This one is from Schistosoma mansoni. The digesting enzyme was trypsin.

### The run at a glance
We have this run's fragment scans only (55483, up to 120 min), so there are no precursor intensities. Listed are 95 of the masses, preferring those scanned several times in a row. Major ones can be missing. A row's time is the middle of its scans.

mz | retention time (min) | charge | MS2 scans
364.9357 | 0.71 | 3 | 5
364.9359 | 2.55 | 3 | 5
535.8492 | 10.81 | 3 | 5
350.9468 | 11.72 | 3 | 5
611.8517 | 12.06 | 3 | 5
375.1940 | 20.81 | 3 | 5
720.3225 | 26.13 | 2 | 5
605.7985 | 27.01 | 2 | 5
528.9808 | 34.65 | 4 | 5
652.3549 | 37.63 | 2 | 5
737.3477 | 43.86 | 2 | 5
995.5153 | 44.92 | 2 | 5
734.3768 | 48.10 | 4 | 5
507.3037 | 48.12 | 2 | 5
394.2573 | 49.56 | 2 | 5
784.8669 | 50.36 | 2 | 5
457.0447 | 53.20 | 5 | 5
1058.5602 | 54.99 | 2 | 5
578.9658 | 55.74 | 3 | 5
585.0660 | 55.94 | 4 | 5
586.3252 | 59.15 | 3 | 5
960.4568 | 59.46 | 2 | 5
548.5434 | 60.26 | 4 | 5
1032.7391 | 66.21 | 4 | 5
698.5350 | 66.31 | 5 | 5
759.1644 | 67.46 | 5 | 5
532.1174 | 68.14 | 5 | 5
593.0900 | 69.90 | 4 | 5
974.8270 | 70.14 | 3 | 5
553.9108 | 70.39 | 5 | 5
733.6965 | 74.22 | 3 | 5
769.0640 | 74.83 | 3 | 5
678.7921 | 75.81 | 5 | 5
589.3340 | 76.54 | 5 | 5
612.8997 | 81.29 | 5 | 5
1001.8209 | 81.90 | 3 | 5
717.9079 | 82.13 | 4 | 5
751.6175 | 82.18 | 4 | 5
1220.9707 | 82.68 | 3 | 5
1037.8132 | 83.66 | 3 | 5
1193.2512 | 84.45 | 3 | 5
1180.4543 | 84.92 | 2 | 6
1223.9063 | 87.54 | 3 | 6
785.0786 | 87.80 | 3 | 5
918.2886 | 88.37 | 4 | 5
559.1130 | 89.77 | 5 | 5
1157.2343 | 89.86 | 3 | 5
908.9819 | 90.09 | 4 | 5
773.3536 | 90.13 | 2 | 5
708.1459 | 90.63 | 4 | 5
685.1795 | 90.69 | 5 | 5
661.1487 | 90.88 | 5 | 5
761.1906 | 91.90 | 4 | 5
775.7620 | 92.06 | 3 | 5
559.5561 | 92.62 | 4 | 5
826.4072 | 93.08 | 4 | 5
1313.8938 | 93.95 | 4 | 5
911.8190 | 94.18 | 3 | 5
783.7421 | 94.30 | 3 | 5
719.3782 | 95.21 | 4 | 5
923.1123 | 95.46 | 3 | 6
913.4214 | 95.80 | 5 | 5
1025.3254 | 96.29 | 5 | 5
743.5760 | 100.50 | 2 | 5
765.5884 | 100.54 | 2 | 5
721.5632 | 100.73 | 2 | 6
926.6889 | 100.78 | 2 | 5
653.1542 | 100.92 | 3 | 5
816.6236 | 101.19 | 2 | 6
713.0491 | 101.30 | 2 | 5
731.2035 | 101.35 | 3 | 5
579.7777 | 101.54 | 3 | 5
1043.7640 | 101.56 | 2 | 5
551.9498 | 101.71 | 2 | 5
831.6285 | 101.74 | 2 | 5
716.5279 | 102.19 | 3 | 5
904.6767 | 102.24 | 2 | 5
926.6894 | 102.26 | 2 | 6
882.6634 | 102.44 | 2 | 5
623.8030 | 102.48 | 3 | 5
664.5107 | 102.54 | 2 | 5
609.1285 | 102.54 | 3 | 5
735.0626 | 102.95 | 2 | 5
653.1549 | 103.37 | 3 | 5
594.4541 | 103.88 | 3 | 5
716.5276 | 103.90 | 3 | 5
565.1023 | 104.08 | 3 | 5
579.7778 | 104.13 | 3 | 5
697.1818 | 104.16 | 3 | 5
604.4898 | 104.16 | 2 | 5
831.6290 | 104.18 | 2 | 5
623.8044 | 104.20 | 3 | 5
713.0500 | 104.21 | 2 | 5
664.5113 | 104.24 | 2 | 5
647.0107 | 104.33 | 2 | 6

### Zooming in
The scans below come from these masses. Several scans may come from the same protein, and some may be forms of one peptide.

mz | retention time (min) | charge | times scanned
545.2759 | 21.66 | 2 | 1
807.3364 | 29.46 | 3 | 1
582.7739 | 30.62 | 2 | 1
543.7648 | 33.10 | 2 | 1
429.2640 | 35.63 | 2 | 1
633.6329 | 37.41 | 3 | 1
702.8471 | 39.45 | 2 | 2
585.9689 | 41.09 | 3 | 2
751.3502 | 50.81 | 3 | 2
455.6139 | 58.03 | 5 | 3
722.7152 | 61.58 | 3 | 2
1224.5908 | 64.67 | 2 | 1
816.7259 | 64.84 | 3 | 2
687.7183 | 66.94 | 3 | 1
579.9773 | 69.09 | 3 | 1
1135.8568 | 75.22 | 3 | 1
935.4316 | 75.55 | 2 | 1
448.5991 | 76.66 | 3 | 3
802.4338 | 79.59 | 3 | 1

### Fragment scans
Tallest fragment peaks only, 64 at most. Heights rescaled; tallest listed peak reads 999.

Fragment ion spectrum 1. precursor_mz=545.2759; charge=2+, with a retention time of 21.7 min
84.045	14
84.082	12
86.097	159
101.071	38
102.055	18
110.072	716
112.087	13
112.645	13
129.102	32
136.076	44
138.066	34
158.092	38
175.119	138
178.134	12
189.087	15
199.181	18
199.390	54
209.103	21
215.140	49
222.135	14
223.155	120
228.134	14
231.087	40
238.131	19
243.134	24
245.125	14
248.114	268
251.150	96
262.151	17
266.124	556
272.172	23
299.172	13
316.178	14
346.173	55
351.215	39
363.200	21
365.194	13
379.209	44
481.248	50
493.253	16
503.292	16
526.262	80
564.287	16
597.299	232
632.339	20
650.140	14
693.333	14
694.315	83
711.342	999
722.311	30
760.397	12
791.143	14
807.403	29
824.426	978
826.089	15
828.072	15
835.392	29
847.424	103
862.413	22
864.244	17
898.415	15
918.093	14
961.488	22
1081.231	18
Possible identities: {"GAHLNAYTSR": "99%"}
From: Mitochondrial-processing peptidase subunit beta (A0A3Q0KC72)
Peak identities:
84.045	14	unknown
84.082	12	unknown
86.097	159	immonium L/I
101.071	38	a2
102.055	18	unknown
110.072	716	immonium H
112.087	13	immonium R-NH3
112.645	13	unknown
129.102	32	unknown
136.076	44	immonium Y
138.066	34	unknown
158.092	38	y1-NH3
175.119	138	y1
178.134	12	unknown
189.087	15	int. TS
199.181	18	unknown
199.390	54	unknown
209.103	21	int. AH
215.140	49	unknown
222.135	14	unknown
223.155	120	int. HL-CO
228.134	14	int. LN
231.087	40	unknown
238.131	19	a3
243.134	24	unknown
245.125	14	y2-NH3
248.114	268	b3-H2O
251.150	96	int. HL
262.151	17	y2
266.124	556	b3
272.172	23	unknown
299.172	13	int. LNA
316.178	14	unknown
346.173	55	y3-NH3
351.215	39	a4
363.200	21	y3
365.194	13	int. HLN
379.209	44	b4
481.248	50	y8^2
493.253	16	b5
503.292	16	unknown
526.262	80	y4
564.287	16	b6
597.299	232	y5
632.339	20	unknown
650.140	14	unknown
693.333	14	y6-H2O
694.315	83	y6-NH3
711.342	999	y6
722.311	30	unknown
760.397	12	unknown
791.143	14	unknown
807.403	29	y7-NH3
824.426	978	y7
826.089	15	unknown
828.072	15	unknown
835.392	29	unknown
847.424	103	unknown
862.413	22	unknown
864.244	17	unknown
898.415	15	unknown
918.093	14	unknown
961.488	22	y8
1081.231	18	unknown

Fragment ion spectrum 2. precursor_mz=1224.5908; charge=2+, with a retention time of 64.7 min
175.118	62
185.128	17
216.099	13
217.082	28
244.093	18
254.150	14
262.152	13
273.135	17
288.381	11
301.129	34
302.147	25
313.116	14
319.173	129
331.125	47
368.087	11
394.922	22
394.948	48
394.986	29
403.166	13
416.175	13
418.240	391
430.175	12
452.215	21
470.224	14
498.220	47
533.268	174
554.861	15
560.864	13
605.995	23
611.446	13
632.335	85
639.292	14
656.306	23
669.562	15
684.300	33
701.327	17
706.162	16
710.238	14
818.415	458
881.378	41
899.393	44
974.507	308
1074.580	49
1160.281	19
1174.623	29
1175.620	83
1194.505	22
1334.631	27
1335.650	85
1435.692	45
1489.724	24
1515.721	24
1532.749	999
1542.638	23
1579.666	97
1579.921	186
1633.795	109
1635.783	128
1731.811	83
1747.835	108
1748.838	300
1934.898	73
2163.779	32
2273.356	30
Possible identities: {"IASENWNTPTC(cam)TVGVWVDVGSR": "99%"}
From: Mitochondrial-processing peptidase subunit beta (A0A3Q0KC72)
Peak identities:
175.118	62	y1
185.128	17	b2
216.099	13	int. NT
217.082	28	int. SE
244.093	18	int. EN
254.150	14	b3-H2O
262.152	13	y2
273.135	17	int. NW-CO
288.381	11	unknown
301.129	34	int. NW
302.147	25	y3-NH3
313.116	14	int. SEN-H2O
319.173	129	y3
331.125	47	int. SEN
368.087	11	unknown
394.922	22	unknown
394.948	48	unknown
394.986	29	unknown
403.166	13	unknown
416.175	13	unknown
418.240	391	y4
430.175	12	int. ENW
452.215	21	unknown
470.224	14	unknown
498.220	47	b5-NH3
533.268	174	y5
554.861	15	unknown
560.864	13	unknown
605.995	23	unknown
611.446	13	unknown
632.335	85	y6
639.292	14	unknown
656.306	23	unknown
669.562	15	unknown
684.300	33	b6-NH3
701.327	17	b6
706.162	16	unknown
710.238	14	unknown
818.415	458	y7
881.378	41	unknown
899.393	44	b8-NH3
974.507	308	y9
1074.580	49	unknown
1160.281	19	unknown
1174.623	29	y11
1175.620	83	unknown
1194.505	22	unknown
1334.631	27	y12
1335.650	85	unknown
1435.692	45	y13
1489.724	24	unknown
1515.721	24	y14-NH3
1532.749	999	y14
1542.638	23	unknown
1579.666	97	unknown
1579.921	186	unknown
1633.795	109	y15
1635.783	128	unknown
1731.811	83	unknown
1747.835	108	y16
1748.838	300	unknown
1934.898	73	unknown
2163.779	32	unknown
2273.356	30	unknown

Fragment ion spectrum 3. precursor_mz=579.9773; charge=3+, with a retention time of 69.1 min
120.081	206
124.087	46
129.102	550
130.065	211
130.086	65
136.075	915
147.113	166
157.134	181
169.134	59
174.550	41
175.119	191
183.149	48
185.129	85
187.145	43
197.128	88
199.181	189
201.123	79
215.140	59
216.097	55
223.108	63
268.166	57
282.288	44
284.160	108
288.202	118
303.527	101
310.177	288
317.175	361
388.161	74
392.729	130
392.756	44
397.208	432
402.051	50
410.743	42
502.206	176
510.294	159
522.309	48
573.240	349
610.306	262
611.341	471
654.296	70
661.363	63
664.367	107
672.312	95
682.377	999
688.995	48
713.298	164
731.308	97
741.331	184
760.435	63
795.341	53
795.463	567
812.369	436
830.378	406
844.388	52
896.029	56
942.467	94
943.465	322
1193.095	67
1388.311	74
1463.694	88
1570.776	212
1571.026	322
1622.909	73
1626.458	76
Possible identities: {"SYHNAVSALLATLSYK": "99%"}
From: Eukaryotic translation initiation factor 3 subunit L (A0A5K4FC02)
Peak identities:
120.081	206	unknown
124.087	46	unknown
129.102	550	y1-H2O
130.065	211	unknown
130.086	65	y1-NH3
136.075	915	immonium Y
147.113	166	y1
157.134	181	int. AL-CO
169.134	59	unknown
174.550	41	unknown
175.119	191	unknown
183.149	48	unknown
185.129	85	int. AL
187.145	43	int. TL-CO
197.128	88	int. TL-H2O
199.181	189	unknown
201.123	79	int. LS
215.140	59	int. TL
216.097	55	unknown
223.108	63	a2
268.166	57	unknown
282.288	44	unknown
284.160	108	unknown
288.202	118	unknown
303.527	101	unknown
310.177	288	y2
317.175	361	unknown
388.161	74	b3
392.729	130	unknown
392.756	44	unknown
397.208	432	y3
402.051	50	unknown
410.743	42	unknown
502.206	176	b4
510.294	159	y4
522.309	48	unknown
573.240	349	b5
610.306	262	unknown
611.341	471	y5
654.296	70	b6-H2O
661.363	63	unknown
664.367	107	y6-H2O
672.312	95	b6
682.377	999	y6
688.995	48	unknown
713.298	164	unknown
731.308	97	unknown
741.331	184	b7-H2O
760.435	63	unknown
795.341	53	unknown
795.463	567	y7
812.369	436	b8-H2O
830.378	406	b8
844.388	52	unknown
896.029	56	unknown
942.467	94	unknown
943.465	322	b9
1193.095	67	unknown
1388.311	74	unknown
1463.694	88	unknown
1570.776	212	unknown
1571.026	322	unknown
1622.909	73	unknown
1626.458	76	unknown

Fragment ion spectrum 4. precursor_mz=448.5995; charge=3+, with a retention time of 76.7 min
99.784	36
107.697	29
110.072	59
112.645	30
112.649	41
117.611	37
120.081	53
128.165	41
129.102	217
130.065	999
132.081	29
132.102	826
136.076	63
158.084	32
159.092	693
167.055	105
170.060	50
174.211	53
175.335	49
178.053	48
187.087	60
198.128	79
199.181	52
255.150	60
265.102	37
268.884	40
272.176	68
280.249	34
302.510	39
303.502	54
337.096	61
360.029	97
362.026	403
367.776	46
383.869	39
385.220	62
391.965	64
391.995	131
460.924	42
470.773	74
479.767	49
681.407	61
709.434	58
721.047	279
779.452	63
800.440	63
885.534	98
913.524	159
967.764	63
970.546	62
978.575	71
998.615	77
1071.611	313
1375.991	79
Possible identities: {"IRDKTWWLLL": "90%"}
From: Mitochondrial-processing peptidase subunit beta (A0A3Q0KC72)
Peak identities:
99.784	36	unknown
107.697	29	unknown
110.072	59	unknown
112.645	30	unknown
112.649	41	unknown
117.611	37	unknown
120.081	53	unknown
128.165	41	unknown
129.102	217	unknown
130.065	999	unknown
132.081	29	unknown
132.102	826	y1
136.076	63	unknown
158.084	32	unknown
159.092	693	immonium W
167.055	105	unknown
170.060	50	unknown
174.211	53	unknown
175.335	49	unknown
178.053	48	unknown
187.087	60	unknown
198.128	79	unknown
199.181	52	unknown
255.150	60	unknown
265.102	37	unknown
268.884	40	unknown
272.176	68	unknown
280.249	34	unknown
302.510	39	unknown
303.502	54	unknown
337.096	61	unknown
360.029	97	unknown
362.026	403	unknown
367.776	46	unknown
383.869	39	unknown
385.220	62	b3
391.965	64	unknown
391.995	131	unknown
460.924	42	unknown
470.773	74	unknown
479.767	49	unknown
681.407	61	unknown
709.434	58	unknown
721.047	279	unknown
779.452	63	unknown
800.440	63	b6
885.534	98	unknown
913.524	159	unknown
967.764	63	unknown
970.546	62	unknown
978.575	71	unknown
998.615	77	unknown
1071.611	313	unknown
1375.991	79	unknown

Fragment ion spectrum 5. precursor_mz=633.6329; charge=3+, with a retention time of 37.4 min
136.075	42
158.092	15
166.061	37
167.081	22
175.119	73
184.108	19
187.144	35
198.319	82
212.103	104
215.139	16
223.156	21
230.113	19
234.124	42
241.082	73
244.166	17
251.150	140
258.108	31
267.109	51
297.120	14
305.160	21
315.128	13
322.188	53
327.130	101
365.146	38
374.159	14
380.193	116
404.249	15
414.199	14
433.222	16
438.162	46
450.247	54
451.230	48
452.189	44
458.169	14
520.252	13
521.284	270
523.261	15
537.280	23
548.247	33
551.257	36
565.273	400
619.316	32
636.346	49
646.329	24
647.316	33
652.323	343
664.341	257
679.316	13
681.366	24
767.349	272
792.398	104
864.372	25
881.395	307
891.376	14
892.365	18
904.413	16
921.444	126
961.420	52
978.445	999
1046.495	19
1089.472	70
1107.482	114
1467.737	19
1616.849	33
Possible identities: {"IHEANVQEPNDMAQFR": "99%"}
From: Eukaryotic translation initiation factor 3 subunit L (A0A5K4FC02)
Peak identities:
136.075	42	unknown
158.092	15	y1-NH3
166.061	37	unknown
167.081	22	unknown
175.119	73	y1
184.108	19	int. PN-CO
187.144	35	unknown
198.319	82	unknown
212.103	104	int. PN
215.139	16	unknown
223.156	21	a2
230.113	19	int. QE-CO
234.124	42	unknown
241.082	73	unknown
244.166	17	unknown
251.150	140	b2
258.108	31	int. QE
267.109	51	int. HE
297.120	14	int. EAN-H2O
305.160	21	y2-NH3
315.128	13	int. EAN
322.188	53	y2
327.130	101	int. PND
365.146	38	unknown
374.159	14	unknown
380.193	116	b3
404.249	15	unknown
414.199	14	int. EANV
433.222	16	b4-H2O
438.162	46	unknown
450.247	54	y3
451.230	48	b4
452.189	44	int. HEAN
458.169	14	int. PNDM
520.252	13	unknown
521.284	270	y4
523.261	15	unknown
537.280	23	a5
548.247	33	b5-NH3
551.257	36	unknown
565.273	400	b5
619.316	32	unknown
636.346	49	a6
646.329	24	b6-H2O
647.316	33	b6-NH3
652.323	343	y5
664.341	257	b6
679.316	13	unknown
681.366	24	unknown
767.349	272	y6
792.398	104	b7
864.372	25	y7-NH3
881.395	307	y7
891.376	14	unknown
892.365	18	unknown
904.413	16	b8-NH3
921.444	126	b8
961.420	52	y8-NH3
978.445	999	y8
1046.495	19	unknown
1089.472	70	y9-H2O
1107.482	114	y9
1467.737	19	unknown
1616.849	33	unknown

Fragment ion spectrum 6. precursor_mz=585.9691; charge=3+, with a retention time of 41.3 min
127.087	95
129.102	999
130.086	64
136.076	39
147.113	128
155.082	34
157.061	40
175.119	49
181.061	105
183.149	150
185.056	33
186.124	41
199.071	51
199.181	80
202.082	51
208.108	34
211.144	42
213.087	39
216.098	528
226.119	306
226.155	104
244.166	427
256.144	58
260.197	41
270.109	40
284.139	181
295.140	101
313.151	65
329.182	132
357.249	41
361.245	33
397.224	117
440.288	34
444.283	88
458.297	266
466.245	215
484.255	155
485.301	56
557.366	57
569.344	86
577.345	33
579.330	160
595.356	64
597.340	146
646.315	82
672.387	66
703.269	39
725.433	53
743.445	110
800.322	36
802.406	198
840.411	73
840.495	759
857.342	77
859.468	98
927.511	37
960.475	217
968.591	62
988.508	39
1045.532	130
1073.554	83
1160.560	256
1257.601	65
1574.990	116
Possible identities: {"KIIYFC(cam)GNSMGLQPK": "60%", "KPEEINELGVNDELR at M+1": "10%"}
The fragments do not clearly separate these candidates.
From: Kynureninase (A0A3Q0KDC9), if the peptide is right
Peak identities (top candidate):
127.087	95	unknown
129.102	999	y1-H2O
130.086	64	y1-NH3
136.076	39	immonium Y
147.113	128	y1
155.082	34	unknown
157.061	40	unknown
175.119	49	unknown
181.061	105	unknown
183.149	150	unknown
185.056	33	unknown
186.124	41	unknown
199.071	51	unknown
199.181	80	unknown
202.082	51	unknown
208.108	34	unknown
211.144	42	unknown
213.087	39	unknown
216.098	528	unknown
226.119	306	unknown
226.155	104	y2-H2O
244.166	427	y2
256.144	58	unknown
260.197	41	unknown
270.109	40	unknown
284.139	181	unknown
295.140	101	unknown
313.151	65	unknown
329.182	132	unknown
357.249	41	unknown
361.245	33	unknown
397.224	117	unknown
440.288	34	unknown
444.283	88	unknown
458.297	266	unknown
466.245	215	y9^2
484.255	155	unknown
485.301	56	y4
557.366	57	unknown
569.344	86	unknown
577.345	33	unknown
579.330	160	unknown
595.356	64	unknown
597.340	146	unknown
646.315	82	unknown
672.387	66	unknown
703.269	39	unknown
725.433	53	unknown
743.445	110	unknown
800.322	36	unknown
802.406	198	unknown
840.411	73	unknown
840.495	759	unknown
857.342	77	unknown
859.468	98	unknown
927.511	37	unknown
960.475	217	unknown
968.591	62	unknown
988.508	39	unknown
1045.532	130	unknown
1073.554	83	unknown
1160.560	256	unknown
1257.601	65	unknown
1574.990	116	unknown
Apparently also in the isolation window: SNKPWISLPK, 2+, precursor 585.34. Ions: b2 (202.082) | y3 (357.249) | y4 (444.283) | y5 (557.366) | y6 (743.445) | y7 (840.495) | y8 (968.591)

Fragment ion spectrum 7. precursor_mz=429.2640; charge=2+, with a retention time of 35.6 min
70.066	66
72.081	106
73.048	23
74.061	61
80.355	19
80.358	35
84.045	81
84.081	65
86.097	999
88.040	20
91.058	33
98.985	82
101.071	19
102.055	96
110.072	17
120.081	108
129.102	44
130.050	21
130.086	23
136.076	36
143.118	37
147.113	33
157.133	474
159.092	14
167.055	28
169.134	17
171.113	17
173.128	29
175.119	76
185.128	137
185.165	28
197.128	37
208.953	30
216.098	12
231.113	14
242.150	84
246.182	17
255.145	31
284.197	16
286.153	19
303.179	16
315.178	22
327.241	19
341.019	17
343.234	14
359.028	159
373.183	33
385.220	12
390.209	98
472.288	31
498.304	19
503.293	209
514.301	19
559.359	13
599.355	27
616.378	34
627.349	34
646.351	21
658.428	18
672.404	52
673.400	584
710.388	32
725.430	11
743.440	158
Possible identities: {"AIGLISQR": "99%"}
From: Eukaryotic translation initiation factor 3 subunit L (A0A5K4FC02)
Peak identities:
70.066	66	unknown
72.081	106	unknown
73.048	23	unknown
74.061	61	unknown
80.355	19	unknown
80.358	35	unknown
84.045	81	immonium Q-NH3
84.081	65	unknown
86.097	999	immonium L/I
88.040	20	unknown
91.058	33	unknown
98.985	82	unknown
101.071	19	immonium Q
102.055	96	unknown
110.072	17	unknown
120.081	108	unknown
129.102	44	unknown
130.050	21	unknown
130.086	23	unknown
136.076	36	unknown
143.118	37	int. IG-CO
147.113	33	unknown
157.133	474	a2
159.092	14	unknown
167.055	28	unknown
169.134	17	unknown
171.113	17	int. IG
173.128	29	unknown
175.119	76	y1
185.128	137	b2
185.165	28	unknown
197.128	37	unknown
208.953	30	unknown
216.098	12	int. SQ
231.113	14	unknown
242.150	84	b3
246.182	17	unknown
255.145	31	unknown
284.197	16	int. IGL
286.153	19	y2-NH3
303.179	16	y2
315.178	22	unknown
327.241	19	unknown
341.019	17	unknown
343.234	14	unknown
359.028	159	unknown
373.183	33	y3-NH3
385.220	12	unknown
390.209	98	y3
472.288	31	unknown
498.304	19	unknown
503.293	209	y4
514.301	19	unknown
559.359	13	unknown
599.355	27	y5-NH3
616.378	34	y5
627.349	34	unknown
646.351	21	unknown
658.428	18	unknown
672.404	52	unknown
673.400	584	y6
710.388	32	unknown
725.430	11	unknown
743.440	158	unknown

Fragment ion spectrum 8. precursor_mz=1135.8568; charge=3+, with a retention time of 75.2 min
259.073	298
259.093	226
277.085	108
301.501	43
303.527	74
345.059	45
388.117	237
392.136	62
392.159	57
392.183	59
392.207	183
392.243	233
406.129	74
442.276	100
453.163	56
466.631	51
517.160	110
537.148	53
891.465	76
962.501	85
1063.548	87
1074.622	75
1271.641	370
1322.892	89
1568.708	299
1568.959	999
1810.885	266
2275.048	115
Possible identities: {"EM(ox)EEIESNYQEVVFDYLHATAYQGTPLGR": "90%"}
From: Mitochondrial-processing peptidase subunit beta (A0A3Q0KC72)
Peak identities:
259.073	298	b2-H2O
259.093	226	unknown
277.085	108	b2
301.501	43	unknown
303.527	74	unknown
345.059	45	unknown
388.117	237	b3-H2O
392.136	62	unknown
392.159	57	unknown
392.183	59	int. DYL
392.207	183	unknown
392.243	233	unknown
406.129	74	b3
442.276	100	y4
453.163	56	unknown
466.631	51	unknown
517.160	110	b4-H2O
537.148	53	unknown
891.465	76	y8
962.501	85	y9
1063.548	87	y10
1074.622	75	unknown
1271.641	370	y12
1322.892	89	unknown
1568.708	299	unknown
1568.959	999	unknown
1810.885	266	unknown
2275.048	115	unknown

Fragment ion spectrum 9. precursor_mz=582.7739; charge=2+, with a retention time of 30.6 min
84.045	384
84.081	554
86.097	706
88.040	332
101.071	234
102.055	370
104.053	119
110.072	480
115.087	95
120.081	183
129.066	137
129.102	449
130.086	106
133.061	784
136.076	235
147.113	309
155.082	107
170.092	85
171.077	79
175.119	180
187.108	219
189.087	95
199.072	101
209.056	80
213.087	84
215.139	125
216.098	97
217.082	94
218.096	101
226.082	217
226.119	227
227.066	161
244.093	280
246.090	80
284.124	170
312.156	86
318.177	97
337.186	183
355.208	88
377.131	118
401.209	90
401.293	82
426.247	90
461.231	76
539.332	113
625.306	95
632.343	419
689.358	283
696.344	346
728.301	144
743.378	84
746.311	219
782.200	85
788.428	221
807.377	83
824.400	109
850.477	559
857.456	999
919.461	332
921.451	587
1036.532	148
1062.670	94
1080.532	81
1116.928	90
Possible identities: {"DQPQAM(ox)SMLK": "50%", "DQPQAMSM(ox)LK": "45%"}
The site of the modification is ambiguous.
From: DIF_9 (Q1WMM8)
Peak identities (top candidate):
84.045	384	immonium Q-NH3
84.081	554	immonium K-NH3
86.097	706	immonium L/I
88.040	332	a1
101.071	234	immonium Q
102.055	370	unknown
104.053	119	immonium M
110.072	480	unknown
115.087	95	unknown
120.081	183	unknown
129.066	137	unknown
129.102	449	y1-H2O
130.086	106	y1-NH3
133.061	784	unknown
136.076	235	unknown
147.113	309	y1
155.082	107	unknown
170.092	85	unknown
171.077	79	unknown
175.119	180	unknown
187.108	219	unknown
189.087	95	unknown
199.072	101	unknown
209.056	80	unknown
213.087	84	unknown
215.139	125	unknown
216.098	97	a2
217.082	94	unknown
218.096	101	unknown
226.082	217	b2-H2O
226.119	227	unknown
227.066	161	b2-NH3
244.093	280	b2
246.090	80	unknown
284.124	170	unknown
312.156	86	unknown
318.177	97	unknown
337.186	183	unknown
355.208	88	unknown
377.131	118	unknown
401.209	90	unknown
401.293	82	unknown
426.247	90	unknown
461.231	76	y8^2
539.332	113	unknown
625.306	95	y5
632.343	419	y6-CH4SO
689.358	283	unknown
696.344	346	y6
728.301	144	unknown
743.378	84	unknown
746.311	219	unknown
782.200	85	unknown
788.428	221	unknown
807.377	83	y7-NH3
824.400	109	y7
850.477	559	unknown
857.456	999	y8-CH4SO
919.461	332	unknown
921.451	587	y8
1036.532	148	unknown
1062.670	94	unknown
1080.532	81	unknown
1116.928	90	unknown
Apparently also in the isolation window: VSEPDVLAHAK, 2+, precursor 583.32. Ions: b2 (187.108) | y3 (355.208) | y4 (426.247) | y5 (539.332) | y8 (850.477)

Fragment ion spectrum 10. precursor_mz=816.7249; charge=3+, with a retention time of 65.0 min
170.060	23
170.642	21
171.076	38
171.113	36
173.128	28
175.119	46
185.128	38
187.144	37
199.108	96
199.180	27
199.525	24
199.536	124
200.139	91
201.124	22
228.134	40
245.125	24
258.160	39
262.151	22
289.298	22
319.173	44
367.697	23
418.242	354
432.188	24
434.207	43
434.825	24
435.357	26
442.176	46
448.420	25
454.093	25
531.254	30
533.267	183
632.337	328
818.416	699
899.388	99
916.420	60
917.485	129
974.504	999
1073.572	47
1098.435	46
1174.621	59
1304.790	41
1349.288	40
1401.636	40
The same neutral mass as scan 2, at another charge and at about the same time. Shared peaks include scan 2's y2, y3, y4, y5, y6, y7, y9 and y11.
Possible identities: {"IASENWNTPTC(cam)TVGVWVDVGSR": "99%"}
From: Mitochondrial-processing peptidase subunit beta (A0A3Q0KC72)
Peak identities:
170.060	23	unknown
170.642	21	unknown
171.076	38	unknown
171.113	36	int. TP-CO
173.128	28	int. TV-CO
175.119	46	y1
185.128	38	b2
187.144	37	unknown
199.108	96	int. TP
199.180	27	unknown
199.525	24	unknown
199.536	124	unknown
200.139	91	unknown
201.124	22	int. TV
228.134	40	unknown
245.125	24	y2-NH3
258.160	39	unknown
262.151	22	y2
289.298	22	unknown
319.173	44	y3
367.697	23	unknown
418.242	354	y4
432.188	24	unknown
434.207	43	unknown
434.825	24	unknown
435.357	26	unknown
442.176	46	unknown
448.420	25	unknown
454.093	25	unknown
531.254	30	unknown
533.267	183	y5
632.337	328	y6
818.416	699	y7
899.388	99	b8-NH3
916.420	60	b8
917.485	129	y8
974.504	999	y9
1073.572	47	y10
1098.435	46	unknown
1174.621	59	y11
1304.790	41	unknown
1349.288	40	unknown
1401.636	40	unknown

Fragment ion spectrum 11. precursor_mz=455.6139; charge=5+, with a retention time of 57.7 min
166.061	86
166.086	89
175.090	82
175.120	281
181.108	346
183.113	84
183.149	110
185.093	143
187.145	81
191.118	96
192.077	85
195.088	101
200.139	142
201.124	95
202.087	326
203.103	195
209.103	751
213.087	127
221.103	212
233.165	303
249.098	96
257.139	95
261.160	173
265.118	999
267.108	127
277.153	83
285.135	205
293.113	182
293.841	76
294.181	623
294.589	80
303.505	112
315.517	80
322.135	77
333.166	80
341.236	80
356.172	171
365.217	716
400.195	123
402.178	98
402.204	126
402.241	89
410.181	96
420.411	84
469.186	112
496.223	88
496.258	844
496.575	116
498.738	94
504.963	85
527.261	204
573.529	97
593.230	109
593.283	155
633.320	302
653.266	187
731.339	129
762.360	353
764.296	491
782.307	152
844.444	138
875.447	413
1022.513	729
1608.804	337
Possible identities: {"YETEHNNGVAHFLEHMAFK": "90%"}
From: Mitochondrial-processing peptidase subunit beta (A0A3Q0KC72)
Peak identities:
166.061	86	unknown
166.086	89	unknown
175.090	82	unknown
175.120	281	unknown
181.108	346	unknown
183.113	84	y3^2
183.149	110	unknown
185.093	143	unknown
187.145	81	unknown
191.118	96	unknown
192.077	85	unknown
195.088	101	unknown
200.139	142	unknown
201.124	95	unknown
202.087	326	unknown
203.103	195	unknown
209.103	751	unknown
213.087	127	unknown
221.103	212	unknown
233.165	303	unknown
249.098	96	unknown
257.139	95	unknown
261.160	173	unknown
265.118	999	a2
267.108	127	unknown
277.153	83	y2-NH3
285.135	205	unknown
293.113	182	b2
293.841	76	unknown
294.181	623	y2
294.589	80	unknown
303.505	112	unknown
315.517	80	unknown
322.135	77	unknown
333.166	80	unknown
341.236	80	unknown
356.172	171	int. AHF
365.217	716	y3
400.195	123	unknown
402.178	98	unknown
402.204	126	unknown
402.241	89	unknown
410.181	96	unknown
420.411	84	unknown
469.186	112	int. EHMA
496.223	88	unknown
496.258	844	y4
496.575	116	unknown
498.738	94	unknown
504.963	85	unknown
527.261	204	int. HFLE
573.529	97	unknown
593.230	109	unknown
593.283	155	unknown
633.320	302	y5
653.266	187	unknown
731.339	129	unknown
762.360	353	y6
764.296	491	unknown
782.307	152	unknown
844.444	138	unknown
875.447	413	y7
1022.513	729	y8
1608.804	337	unknown

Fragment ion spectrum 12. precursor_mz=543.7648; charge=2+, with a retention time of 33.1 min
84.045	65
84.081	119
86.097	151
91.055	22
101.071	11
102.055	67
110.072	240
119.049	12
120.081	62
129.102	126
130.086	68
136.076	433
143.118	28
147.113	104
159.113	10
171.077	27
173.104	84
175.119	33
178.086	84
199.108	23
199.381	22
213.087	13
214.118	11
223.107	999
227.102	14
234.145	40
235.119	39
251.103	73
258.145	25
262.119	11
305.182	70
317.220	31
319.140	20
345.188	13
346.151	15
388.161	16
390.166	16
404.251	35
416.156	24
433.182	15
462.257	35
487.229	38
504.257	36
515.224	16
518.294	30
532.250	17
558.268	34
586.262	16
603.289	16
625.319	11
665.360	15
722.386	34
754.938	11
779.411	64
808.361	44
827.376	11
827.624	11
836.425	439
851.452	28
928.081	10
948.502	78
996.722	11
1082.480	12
Possible identities: {"SYGGGFNVASK": "99%"}
From: Mitochondrial-processing peptidase subunit beta (A0A3Q0KC72)
Peak identities:
84.045	65	unknown
84.081	119	immonium K-NH3
86.097	151	unknown
91.055	22	unknown
101.071	11	unknown
102.055	67	unknown
110.072	240	unknown
119.049	12	unknown
120.081	62	immonium F
129.102	126	y1-H2O
130.086	68	y1-NH3
136.076	433	immonium Y
143.118	28	unknown
147.113	104	y1
159.113	10	unknown
171.077	27	unknown
173.104	84	unknown
175.119	33	unknown
178.086	84	unknown
199.108	23	unknown
199.381	22	unknown
213.087	13	unknown
214.118	11	int. NV
223.107	999	a2
227.102	14	unknown
234.145	40	y2
235.119	39	unknown
251.103	73	b2
258.145	25	int. VAS
262.119	11	int. FN
305.182	70	y3
317.220	31	unknown
319.140	20	int. GFN
345.188	13	unknown
346.151	15	unknown
388.161	16	unknown
390.166	16	unknown
404.251	35	y4
416.156	24	unknown
433.182	15	unknown
462.257	35	unknown
487.229	38	unknown
504.257	36	unknown
515.224	16	unknown
518.294	30	y5
532.250	17	unknown
558.268	34	unknown
586.262	16	unknown
603.289	16	unknown
625.319	11	unknown
665.360	15	y6
722.386	34	y7
754.938	11	unknown
779.411	64	y8
808.361	44	unknown
827.376	11	unknown
827.624	11	unknown
836.425	439	y9
851.452	28	unknown
928.081	10	unknown
948.502	78	unknown
996.722	11	unknown
1082.480	12	unknown

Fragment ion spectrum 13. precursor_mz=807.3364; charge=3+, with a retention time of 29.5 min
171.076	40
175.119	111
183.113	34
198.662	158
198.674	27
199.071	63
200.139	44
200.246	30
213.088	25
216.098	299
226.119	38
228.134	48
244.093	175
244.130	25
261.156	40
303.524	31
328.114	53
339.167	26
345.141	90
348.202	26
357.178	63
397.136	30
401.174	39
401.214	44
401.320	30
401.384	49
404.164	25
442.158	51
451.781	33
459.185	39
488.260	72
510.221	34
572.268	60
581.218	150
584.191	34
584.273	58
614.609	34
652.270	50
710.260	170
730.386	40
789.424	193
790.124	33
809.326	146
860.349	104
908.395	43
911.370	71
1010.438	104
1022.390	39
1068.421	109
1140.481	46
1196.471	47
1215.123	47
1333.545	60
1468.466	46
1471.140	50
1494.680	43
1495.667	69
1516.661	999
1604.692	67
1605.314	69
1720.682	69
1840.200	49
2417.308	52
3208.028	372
Possible identities: {"TNENLEPDSSHQC(cam)VVEC(cam)C(cam)NK": "99%"}
From: Serine/threonine-protein kinase DDB_G0282963 (A0A3Q0KVL5)
Peak identities:
171.076	40	unknown
175.119	111	unknown
183.113	34	unknown
198.662	158	unknown
198.674	27	unknown
199.071	63	b2-NH3
200.139	44	unknown
200.246	30	unknown
213.088	25	unknown
216.098	299	b2
226.119	38	unknown
228.134	48	unknown
244.093	175	unknown
244.130	25	y2-NH3
261.156	40	y2
303.524	31	unknown
328.114	53	b3-NH3
339.167	26	int. ENL-H2O
345.141	90	b3
348.202	26	unknown
357.178	63	int. ENL
397.136	30	unknown
401.174	39	unknown
401.214	44	unknown
401.320	30	unknown
401.384	49	unknown
404.164	25	y3-NH3
442.158	51	b4-NH3
451.781	33	unknown
459.185	39	b4
488.260	72	unknown
510.221	34	unknown
572.268	60	b5
581.218	150	y4
584.191	34	unknown
584.273	58	unknown
614.609	34	unknown
652.270	50	int. PDSSHQ
710.260	170	y5
730.386	40	unknown
789.424	193	unknown
790.124	33	unknown
809.326	146	y6
860.349	104	y14^2
908.395	43	y7
911.370	71	unknown
1010.438	104	unknown
1022.390	39	unknown
1068.421	109	y8
1140.481	46	unknown
1196.471	47	unknown
1215.123	47	unknown
1333.545	60	y10
1468.466	46	unknown
1471.140	50	unknown
1494.680	43	unknown
1495.667	69	unknown
1516.661	999	unknown
1604.692	67	unknown
1605.314	69	unknown
1720.682	69	unknown
1840.200	49	unknown
2417.308	52	unknown
3208.028	372	unknown

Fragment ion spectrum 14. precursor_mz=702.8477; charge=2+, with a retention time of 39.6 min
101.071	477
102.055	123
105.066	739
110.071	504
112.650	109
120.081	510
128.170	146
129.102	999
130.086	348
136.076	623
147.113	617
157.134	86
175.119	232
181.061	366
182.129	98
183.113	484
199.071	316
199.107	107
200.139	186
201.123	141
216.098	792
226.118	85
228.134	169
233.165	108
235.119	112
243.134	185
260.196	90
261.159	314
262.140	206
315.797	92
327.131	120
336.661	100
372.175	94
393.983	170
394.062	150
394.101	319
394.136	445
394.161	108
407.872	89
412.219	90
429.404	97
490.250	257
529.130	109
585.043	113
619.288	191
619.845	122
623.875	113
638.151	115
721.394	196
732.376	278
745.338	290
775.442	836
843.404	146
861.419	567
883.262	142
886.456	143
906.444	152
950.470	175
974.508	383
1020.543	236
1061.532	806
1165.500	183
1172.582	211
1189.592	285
Possible identities: {"SQQSLELEVEDK": "99%"}
From: Mitochondrial-processing peptidase subunit beta (A0A3Q0KC72)
Peak identities:
101.071	477	immonium Q
102.055	123	immonium E
105.066	739	unknown
110.071	504	unknown
112.650	109	unknown
120.081	510	unknown
128.170	146	unknown
129.102	999	y1-H2O
130.086	348	y1-NH3
136.076	623	unknown
147.113	617	y1
157.134	86	unknown
175.119	232	unknown
181.061	366	unknown
182.129	98	unknown
183.113	484	unknown
199.071	316	b2-NH3
199.107	107	unknown
200.139	186	unknown
201.123	141	unknown
216.098	792	b2
226.118	85	unknown
228.134	169	unknown
233.165	108	unknown
235.119	112	unknown
243.134	185	unknown
260.196	90	unknown
261.159	314	unknown
262.140	206	y2
315.797	92	unknown
327.131	120	b3-NH3
336.661	100	unknown
372.175	94	int. ELE
393.983	170	unknown
394.062	150	unknown
394.101	319	unknown
394.136	445	unknown
394.161	108	unknown
407.872	89	unknown
412.219	90	unknown
429.404	97	unknown
490.250	257	y4
529.130	109	unknown
585.043	113	unknown
619.288	191	y5
619.845	122	unknown
623.875	113	unknown
638.151	115	unknown
721.394	196	unknown
732.376	278	y6
745.338	290	unknown
775.442	836	unknown
843.404	146	y7-H2O
861.419	567	y7
883.262	142	unknown
886.456	143	unknown
906.444	152	unknown
950.470	175	unknown
974.508	383	y8
1020.543	236	unknown
1061.532	806	y9
1165.500	183	unknown
1172.582	211	unknown
1189.592	285	y10

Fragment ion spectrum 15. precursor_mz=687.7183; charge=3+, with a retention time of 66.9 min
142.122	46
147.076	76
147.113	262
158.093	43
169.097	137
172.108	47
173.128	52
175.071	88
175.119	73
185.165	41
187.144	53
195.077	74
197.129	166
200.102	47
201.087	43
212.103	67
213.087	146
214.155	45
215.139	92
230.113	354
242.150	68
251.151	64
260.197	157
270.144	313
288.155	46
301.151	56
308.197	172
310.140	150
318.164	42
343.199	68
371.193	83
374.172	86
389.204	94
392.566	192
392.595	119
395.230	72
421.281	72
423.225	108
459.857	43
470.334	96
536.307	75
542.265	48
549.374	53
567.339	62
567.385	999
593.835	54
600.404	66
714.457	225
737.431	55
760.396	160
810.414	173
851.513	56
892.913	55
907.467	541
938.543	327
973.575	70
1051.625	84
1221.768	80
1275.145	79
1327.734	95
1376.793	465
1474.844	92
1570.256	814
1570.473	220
Possible identities: {"SSLTQAPPDLLSHFPPLIK": "99%"}
From: Serine/threonine-protein kinase DDB_G0282963 (A0A3Q0KVL5)
Peak identities:
142.122	46	unknown
147.076	76	a2
147.113	262	y1
158.093	43	unknown
169.097	137	unknown
172.108	47	unknown
173.128	52	unknown
175.071	88	b2
175.119	73	unknown
185.165	41	unknown
187.144	53	y3^2
195.077	74	unknown
197.129	166	unknown
200.102	47	unknown
201.087	43	unknown
212.103	67	unknown
213.087	146	unknown
214.155	45	unknown
215.139	92	unknown
230.113	354	unknown
242.150	68	unknown
251.151	64	unknown
260.197	157	y2
270.144	313	b3-H2O
288.155	46	b3
301.151	56	int. TQA
308.197	172	int. PPL
310.140	150	int. PPD
318.164	42	unknown
343.199	68	int. LTQ
371.193	83	b4-H2O
374.172	86	unknown
389.204	94	b4
392.566	192	unknown
392.595	119	unknown
395.230	72	unknown
421.281	72	int. PPLI
423.225	108	int. PPDL
459.857	43	unknown
470.334	96	y4
536.307	75	int. PPDLL
542.265	48	unknown
549.374	53	unknown
567.339	62	unknown
567.385	999	y5
593.835	54	unknown
600.404	66	unknown
714.457	225	y6
737.431	55	y13^2
760.396	160	unknown
810.414	173	unknown
851.513	56	y7
892.913	55	unknown
907.467	541	unknown
938.543	327	y8
973.575	70	unknown
1051.625	84	y9
1221.768	80	unknown
1275.145	79	unknown
1327.734	95	unknown
1376.793	465	y12
1474.844	92	unknown
1570.256	814	unknown
1570.473	220	unknown

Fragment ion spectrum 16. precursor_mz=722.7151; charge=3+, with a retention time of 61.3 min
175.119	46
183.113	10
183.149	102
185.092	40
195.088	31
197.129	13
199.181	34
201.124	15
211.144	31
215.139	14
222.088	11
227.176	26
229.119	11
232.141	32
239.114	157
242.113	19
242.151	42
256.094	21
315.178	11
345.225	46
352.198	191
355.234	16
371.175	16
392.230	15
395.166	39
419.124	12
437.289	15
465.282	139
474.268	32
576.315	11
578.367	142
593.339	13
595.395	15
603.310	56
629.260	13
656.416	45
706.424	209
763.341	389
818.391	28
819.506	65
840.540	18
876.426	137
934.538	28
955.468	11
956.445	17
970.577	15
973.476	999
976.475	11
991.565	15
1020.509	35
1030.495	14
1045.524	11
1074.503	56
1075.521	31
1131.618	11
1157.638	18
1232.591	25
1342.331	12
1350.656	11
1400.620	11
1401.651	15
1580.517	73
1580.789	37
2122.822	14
Possible identities: {"THLLLQLDGTTPIC(cam)EEIGR": "99%"}
From: Mitochondrial-processing peptidase subunit beta (A0A3Q0KC72)
Peak identities:
175.119	46	y1
183.113	10	unknown
183.149	102	int. PI-CO
185.092	40	unknown
195.088	31	unknown
197.129	13	unknown
199.181	34	int. LL-CO
201.124	15	int. LD-CO
211.144	31	int. PI
215.139	14	unknown
222.088	11	unknown
227.176	26	int. LL
229.119	11	int. LD
232.141	32	y2
239.114	157	b2
242.113	19	unknown
242.151	42	int. LQ
256.094	21	unknown
315.178	11	unknown
345.225	46	y3
352.198	191	b3
355.234	16	int. LLQ
371.175	16	int. PIC(cam)
392.230	15	unknown
395.166	39	unknown
419.124	12	int. C(cam)EE
437.289	15	a4
465.282	139	b4
474.268	32	y4
576.315	11	unknown
578.367	142	b5
593.339	13	unknown
595.395	15	unknown
603.310	56	y5
629.260	13	int. PIC(cam)EE
656.416	45	unknown
706.424	209	b6
763.341	389	y6
818.391	28	unknown
819.506	65	b7
840.540	18	unknown
876.426	137	y7
934.538	28	b8
955.468	11	y8-H2O
956.445	17	y8-NH3
970.577	15	unknown
973.476	999	y8
976.475	11	unknown
991.565	15	b9
1020.509	35	unknown
1030.495	14	unknown
1045.524	11	unknown
1074.503	56	unknown
1075.521	31	unknown
1131.618	11	unknown
1157.638	18	unknown
1232.591	25	y11
1342.331	12	unknown
1350.656	11	unknown
1400.620	11	unknown
1401.651	15	unknown
1580.517	73	unknown
1580.789	37	unknown
2122.822	14	unknown

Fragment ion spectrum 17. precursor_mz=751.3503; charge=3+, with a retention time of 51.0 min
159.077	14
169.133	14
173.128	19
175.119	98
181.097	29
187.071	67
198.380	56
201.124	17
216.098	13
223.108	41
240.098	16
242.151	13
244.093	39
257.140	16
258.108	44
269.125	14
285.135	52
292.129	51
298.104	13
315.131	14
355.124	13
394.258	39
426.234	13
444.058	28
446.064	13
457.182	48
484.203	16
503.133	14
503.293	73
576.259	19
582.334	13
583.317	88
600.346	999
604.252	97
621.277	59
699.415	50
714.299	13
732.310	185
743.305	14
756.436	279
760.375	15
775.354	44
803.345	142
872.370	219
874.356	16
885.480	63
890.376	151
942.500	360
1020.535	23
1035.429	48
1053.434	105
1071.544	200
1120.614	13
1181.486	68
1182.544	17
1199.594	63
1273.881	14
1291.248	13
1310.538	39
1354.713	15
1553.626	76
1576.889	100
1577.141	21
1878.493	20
Possible identities: {"HFGDFQASYQEGEGVPSLQR": "99%"}
From: Mitochondrial-processing peptidase subunit beta (A0A3Q0KC72)
Peak identities:
159.077	14	int. AS
169.133	14	unknown
173.128	19	int. SL-CO
175.119	98	y1
181.097	29	unknown
187.071	67	int. EG
198.380	56	unknown
201.124	17	int. SL
216.098	13	unknown
223.108	41	unknown
240.098	16	int. QE-H2O
242.151	13	int. LQ
244.093	39	int. GEG
257.140	16	a2
258.108	44	int. QE
269.125	14	unknown
285.135	52	b2
292.129	51	int. YQ
298.104	13	unknown
315.131	14	int. QEG
355.124	13	unknown
394.258	39	unknown
426.234	13	int. PSLQ
444.058	28	unknown
446.064	13	unknown
457.182	48	b4
484.203	16	unknown
503.133	14	unknown
503.293	73	y4
576.259	19	a5
582.334	13	y5-H2O
583.317	88	y5-NH3
600.346	999	y5
604.252	97	b5
621.277	59	unknown
699.415	50	y6
714.299	13	b6-H2O
732.310	185	b6
743.305	14	unknown
756.436	279	y7
760.375	15	unknown
775.354	44	a7
803.345	142	b7
872.370	219	b8-H2O
874.356	16	unknown
885.480	63	y8
890.376	151	b8
942.500	360	y9
1020.535	23	unknown
1035.429	48	b9-H2O
1053.434	105	b9
1071.544	200	y10
1120.614	13	unknown
1181.486	68	unknown
1182.544	17	unknown
1199.594	63	y11
1273.881	14	unknown
1291.248	13	unknown
1310.538	39	b11
1354.713	15	unknown
1553.626	76	b14
1576.889	100	unknown
1577.141	21	unknown
1878.493	20	unknown

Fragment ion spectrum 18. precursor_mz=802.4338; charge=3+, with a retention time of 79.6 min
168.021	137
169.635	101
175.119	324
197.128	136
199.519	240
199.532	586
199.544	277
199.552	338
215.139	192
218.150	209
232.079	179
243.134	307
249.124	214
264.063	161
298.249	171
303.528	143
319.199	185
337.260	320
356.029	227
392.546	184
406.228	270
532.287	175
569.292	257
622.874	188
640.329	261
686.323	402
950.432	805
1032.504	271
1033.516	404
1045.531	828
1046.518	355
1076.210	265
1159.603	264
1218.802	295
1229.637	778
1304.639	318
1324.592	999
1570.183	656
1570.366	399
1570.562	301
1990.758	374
Possible identities: {"ATIKNTFSQAIALYELAYSTAK at M+1": "85%"}
From: Putative sj-Ts4 protein (A0A3Q0KCB2)
Peak identities:
168.021	137	unknown
169.635	101	unknown
175.119	324	unknown
197.128	136	unknown
199.519	240	unknown
199.532	586	unknown
199.544	277	unknown
199.552	338	unknown
215.139	192	unknown
218.150	209	y2
232.079	179	unknown
243.134	307	unknown
249.124	214	unknown
264.063	161	unknown
298.249	171	unknown
303.528	143	unknown
319.199	185	y3
337.260	320	unknown
356.029	227	unknown
392.546	184	unknown
406.228	270	y4
532.287	175	unknown
569.292	257	y5
622.874	188	unknown
640.329	261	y6
686.323	402	unknown
950.432	805	unknown
1032.504	271	unknown
1033.516	404	unknown
1045.531	828	unknown
1046.518	355	unknown
1076.210	265	unknown
1159.603	264	unknown
1218.802	295	unknown
1229.637	778	y11
1304.639	318	unknown
1324.592	999	unknown
1570.183	656	unknown
1570.366	399	unknown
1570.562	301	unknown
1990.758	374	unknown

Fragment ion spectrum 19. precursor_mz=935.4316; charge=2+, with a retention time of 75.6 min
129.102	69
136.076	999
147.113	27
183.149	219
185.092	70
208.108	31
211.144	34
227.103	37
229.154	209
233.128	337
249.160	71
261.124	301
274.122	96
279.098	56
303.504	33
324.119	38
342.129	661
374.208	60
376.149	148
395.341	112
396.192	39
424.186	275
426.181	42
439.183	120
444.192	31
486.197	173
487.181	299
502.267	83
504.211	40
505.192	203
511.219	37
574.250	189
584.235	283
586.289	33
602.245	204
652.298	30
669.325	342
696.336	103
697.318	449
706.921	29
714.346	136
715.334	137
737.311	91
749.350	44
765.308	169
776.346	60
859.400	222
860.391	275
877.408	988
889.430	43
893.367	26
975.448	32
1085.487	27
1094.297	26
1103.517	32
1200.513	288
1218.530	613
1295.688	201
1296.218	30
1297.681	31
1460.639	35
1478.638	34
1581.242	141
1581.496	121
Possible identities: {"QPYDPIYPEDPYYLP": "99%"}
From: DIF_9 (Q1WMM8)
Peak identities:
129.102	69	unknown
136.076	999	immonium Y
147.113	27	unknown
183.149	219	unknown
185.092	70	unknown
208.108	31	b2-H2O
211.144	34	y2-H2O
227.103	37	int. PE
229.154	209	y2
233.128	337	int. PY-CO
249.160	71	unknown
261.124	301	int. PY
274.122	96	unknown
279.098	56	int. YD
303.504	33	unknown
324.119	38	int. PED-H2O
342.129	661	int. PED
374.208	60	y3-H2O
376.149	148	int. PYD
395.341	112	unknown
396.192	39	unknown
424.186	275	int. PYY
426.181	42	unknown
439.183	120	int. PEDP
444.192	31	unknown
486.197	173	b4-H2O
487.181	299	b4-NH3
502.267	83	unknown
504.211	40	b4
505.192	203	int. YPED
511.219	37	unknown
574.250	189	unknown
584.235	283	b5-NH3
586.289	33	int. PYDPI
602.245	204	int. PEDPY
652.298	30	unknown
669.325	342	unknown
696.336	103	b6-H2O
697.318	449	b6-NH3
706.921	29	unknown
714.346	136	b6
715.334	137	int. PIYPED
737.311	91	unknown
749.350	44	y6-H2O
765.308	169	int. PEDPYY
776.346	60	unknown
859.400	222	b7-H2O
860.391	275	unknown
877.408	988	b7
889.430	43	unknown
893.367	26	unknown
975.448	32	y8-H2O
1085.487	27	b9-H2O
1094.297	26	unknown
1103.517	32	unknown
1200.513	288	b10-H2O
1218.530	613	b10
1295.688	201	unknown
1296.218	30	unknown
1297.681	31	unknown
1460.639	35	b12-H2O
1478.638	34	b12
1581.242	141	unknown
1581.496	121	unknown

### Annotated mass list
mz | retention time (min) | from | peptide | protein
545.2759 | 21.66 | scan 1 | GAHLNAYTSR | Mitochondrial-processing peptidase subunit beta (A0A3Q0KC72)
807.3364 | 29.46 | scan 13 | TNENLEPDSSHQC(cam)VVEC(cam)C(cam)NK | Serine/threonine-protein kinase DDB_G0282963 (A0A3Q0KVL5)
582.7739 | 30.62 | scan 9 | DQPQAM(ox)SMLK (site uncertain) | DIF_9 (Q1WMM8)
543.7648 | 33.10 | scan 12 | SYGGGFNVASK | Mitochondrial-processing peptidase subunit beta (A0A3Q0KC72)
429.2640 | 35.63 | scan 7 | AIGLISQR | Eukaryotic translation initiation factor 3 subunit L (A0A5K4FC02)
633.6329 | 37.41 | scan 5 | IHEANVQEPNDMAQFR | Eukaryotic translation initiation factor 3 subunit L (A0A5K4FC02)
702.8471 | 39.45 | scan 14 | SQQSLELEVEDK | Mitochondrial-processing peptidase subunit beta (A0A3Q0KC72)
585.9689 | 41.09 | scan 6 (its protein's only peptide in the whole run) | KIIYFC(cam)GNSMGLQPK (uncertain) | Kynureninase (A0A3Q0KDC9), if the peptide is right (rests on one peptide)
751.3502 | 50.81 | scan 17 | HFGDFQASYQEGEGVPSLQR | Mitochondrial-processing peptidase subunit beta (A0A3Q0KC72)
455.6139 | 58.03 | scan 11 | YETEHNNGVAHFLEHMAFK | Mitochondrial-processing peptidase subunit beta (A0A3Q0KC72)
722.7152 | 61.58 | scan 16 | THLLLQLDGTTPIC(cam)EEIGR | Mitochondrial-processing peptidase subunit beta (A0A3Q0KC72)
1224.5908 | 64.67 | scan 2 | IASENWNTPTC(cam)TVGVWVDVGSR | Mitochondrial-processing peptidase subunit beta (A0A3Q0KC72)
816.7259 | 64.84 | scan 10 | IASENWNTPTC(cam)TVGVWVDVGSR | Mitochondrial-processing peptidase subunit beta (A0A3Q0KC72)
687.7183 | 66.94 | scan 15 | SSLTQAPPDLLSHFPPLIK | Serine/threonine-protein kinase DDB_G0282963 (A0A3Q0KVL5)
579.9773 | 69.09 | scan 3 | SYHNAVSALLATLSYK | Eukaryotic translation initiation factor 3 subunit L (A0A5K4FC02)
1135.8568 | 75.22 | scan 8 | EM(ox)EEIESNYQEVVFDYLHATAYQGTPLGR | Mitochondrial-processing peptidase subunit beta (A0A3Q0KC72)
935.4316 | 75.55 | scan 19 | QPYDPIYPEDPYYLP | DIF_9 (Q1WMM8)
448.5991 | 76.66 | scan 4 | IRDKTWWLLL | Mitochondrial-processing peptidase subunit beta (A0A3Q0KC72)
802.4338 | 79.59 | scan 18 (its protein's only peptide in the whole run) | ATIKNTFSQAIALYELAYSTAK at M+1 | Putative sj-Ts4 protein (A0A3Q0KCB2) (rests on one peptide)

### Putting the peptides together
- Scans 1, 2, 4, 8, 10, 11, 12, 14, 16 and 17: 9 peptides of Mitochondrial-processing peptidase subunit beta (A0A3Q0KC72). These scans cover residues 52-92, 98-119, 164-192, 242-261, 311-321, 391-409 and 465-474 of its 474 residues.
- Scans 3, 5 and 7: 3 peptides of Eukaryotic translation initiation factor 3 subunit L (A0A5K4FC02). These scans cover residues 270-285, 288-295 and 523-538 of its 539 residues.
- Scans 9 and 19: 2 peptides of DIF_9 (Q1WMM8). These scans cover residues 51-60 and 179-193 of its 193 residues.
- Scans 13 and 15: 2 peptides of Serine/threonine-protein kinase DDB_G0282963 (A0A3Q0KVL5). These scans cover residues 359-378 and 570-588 of its 668 residues.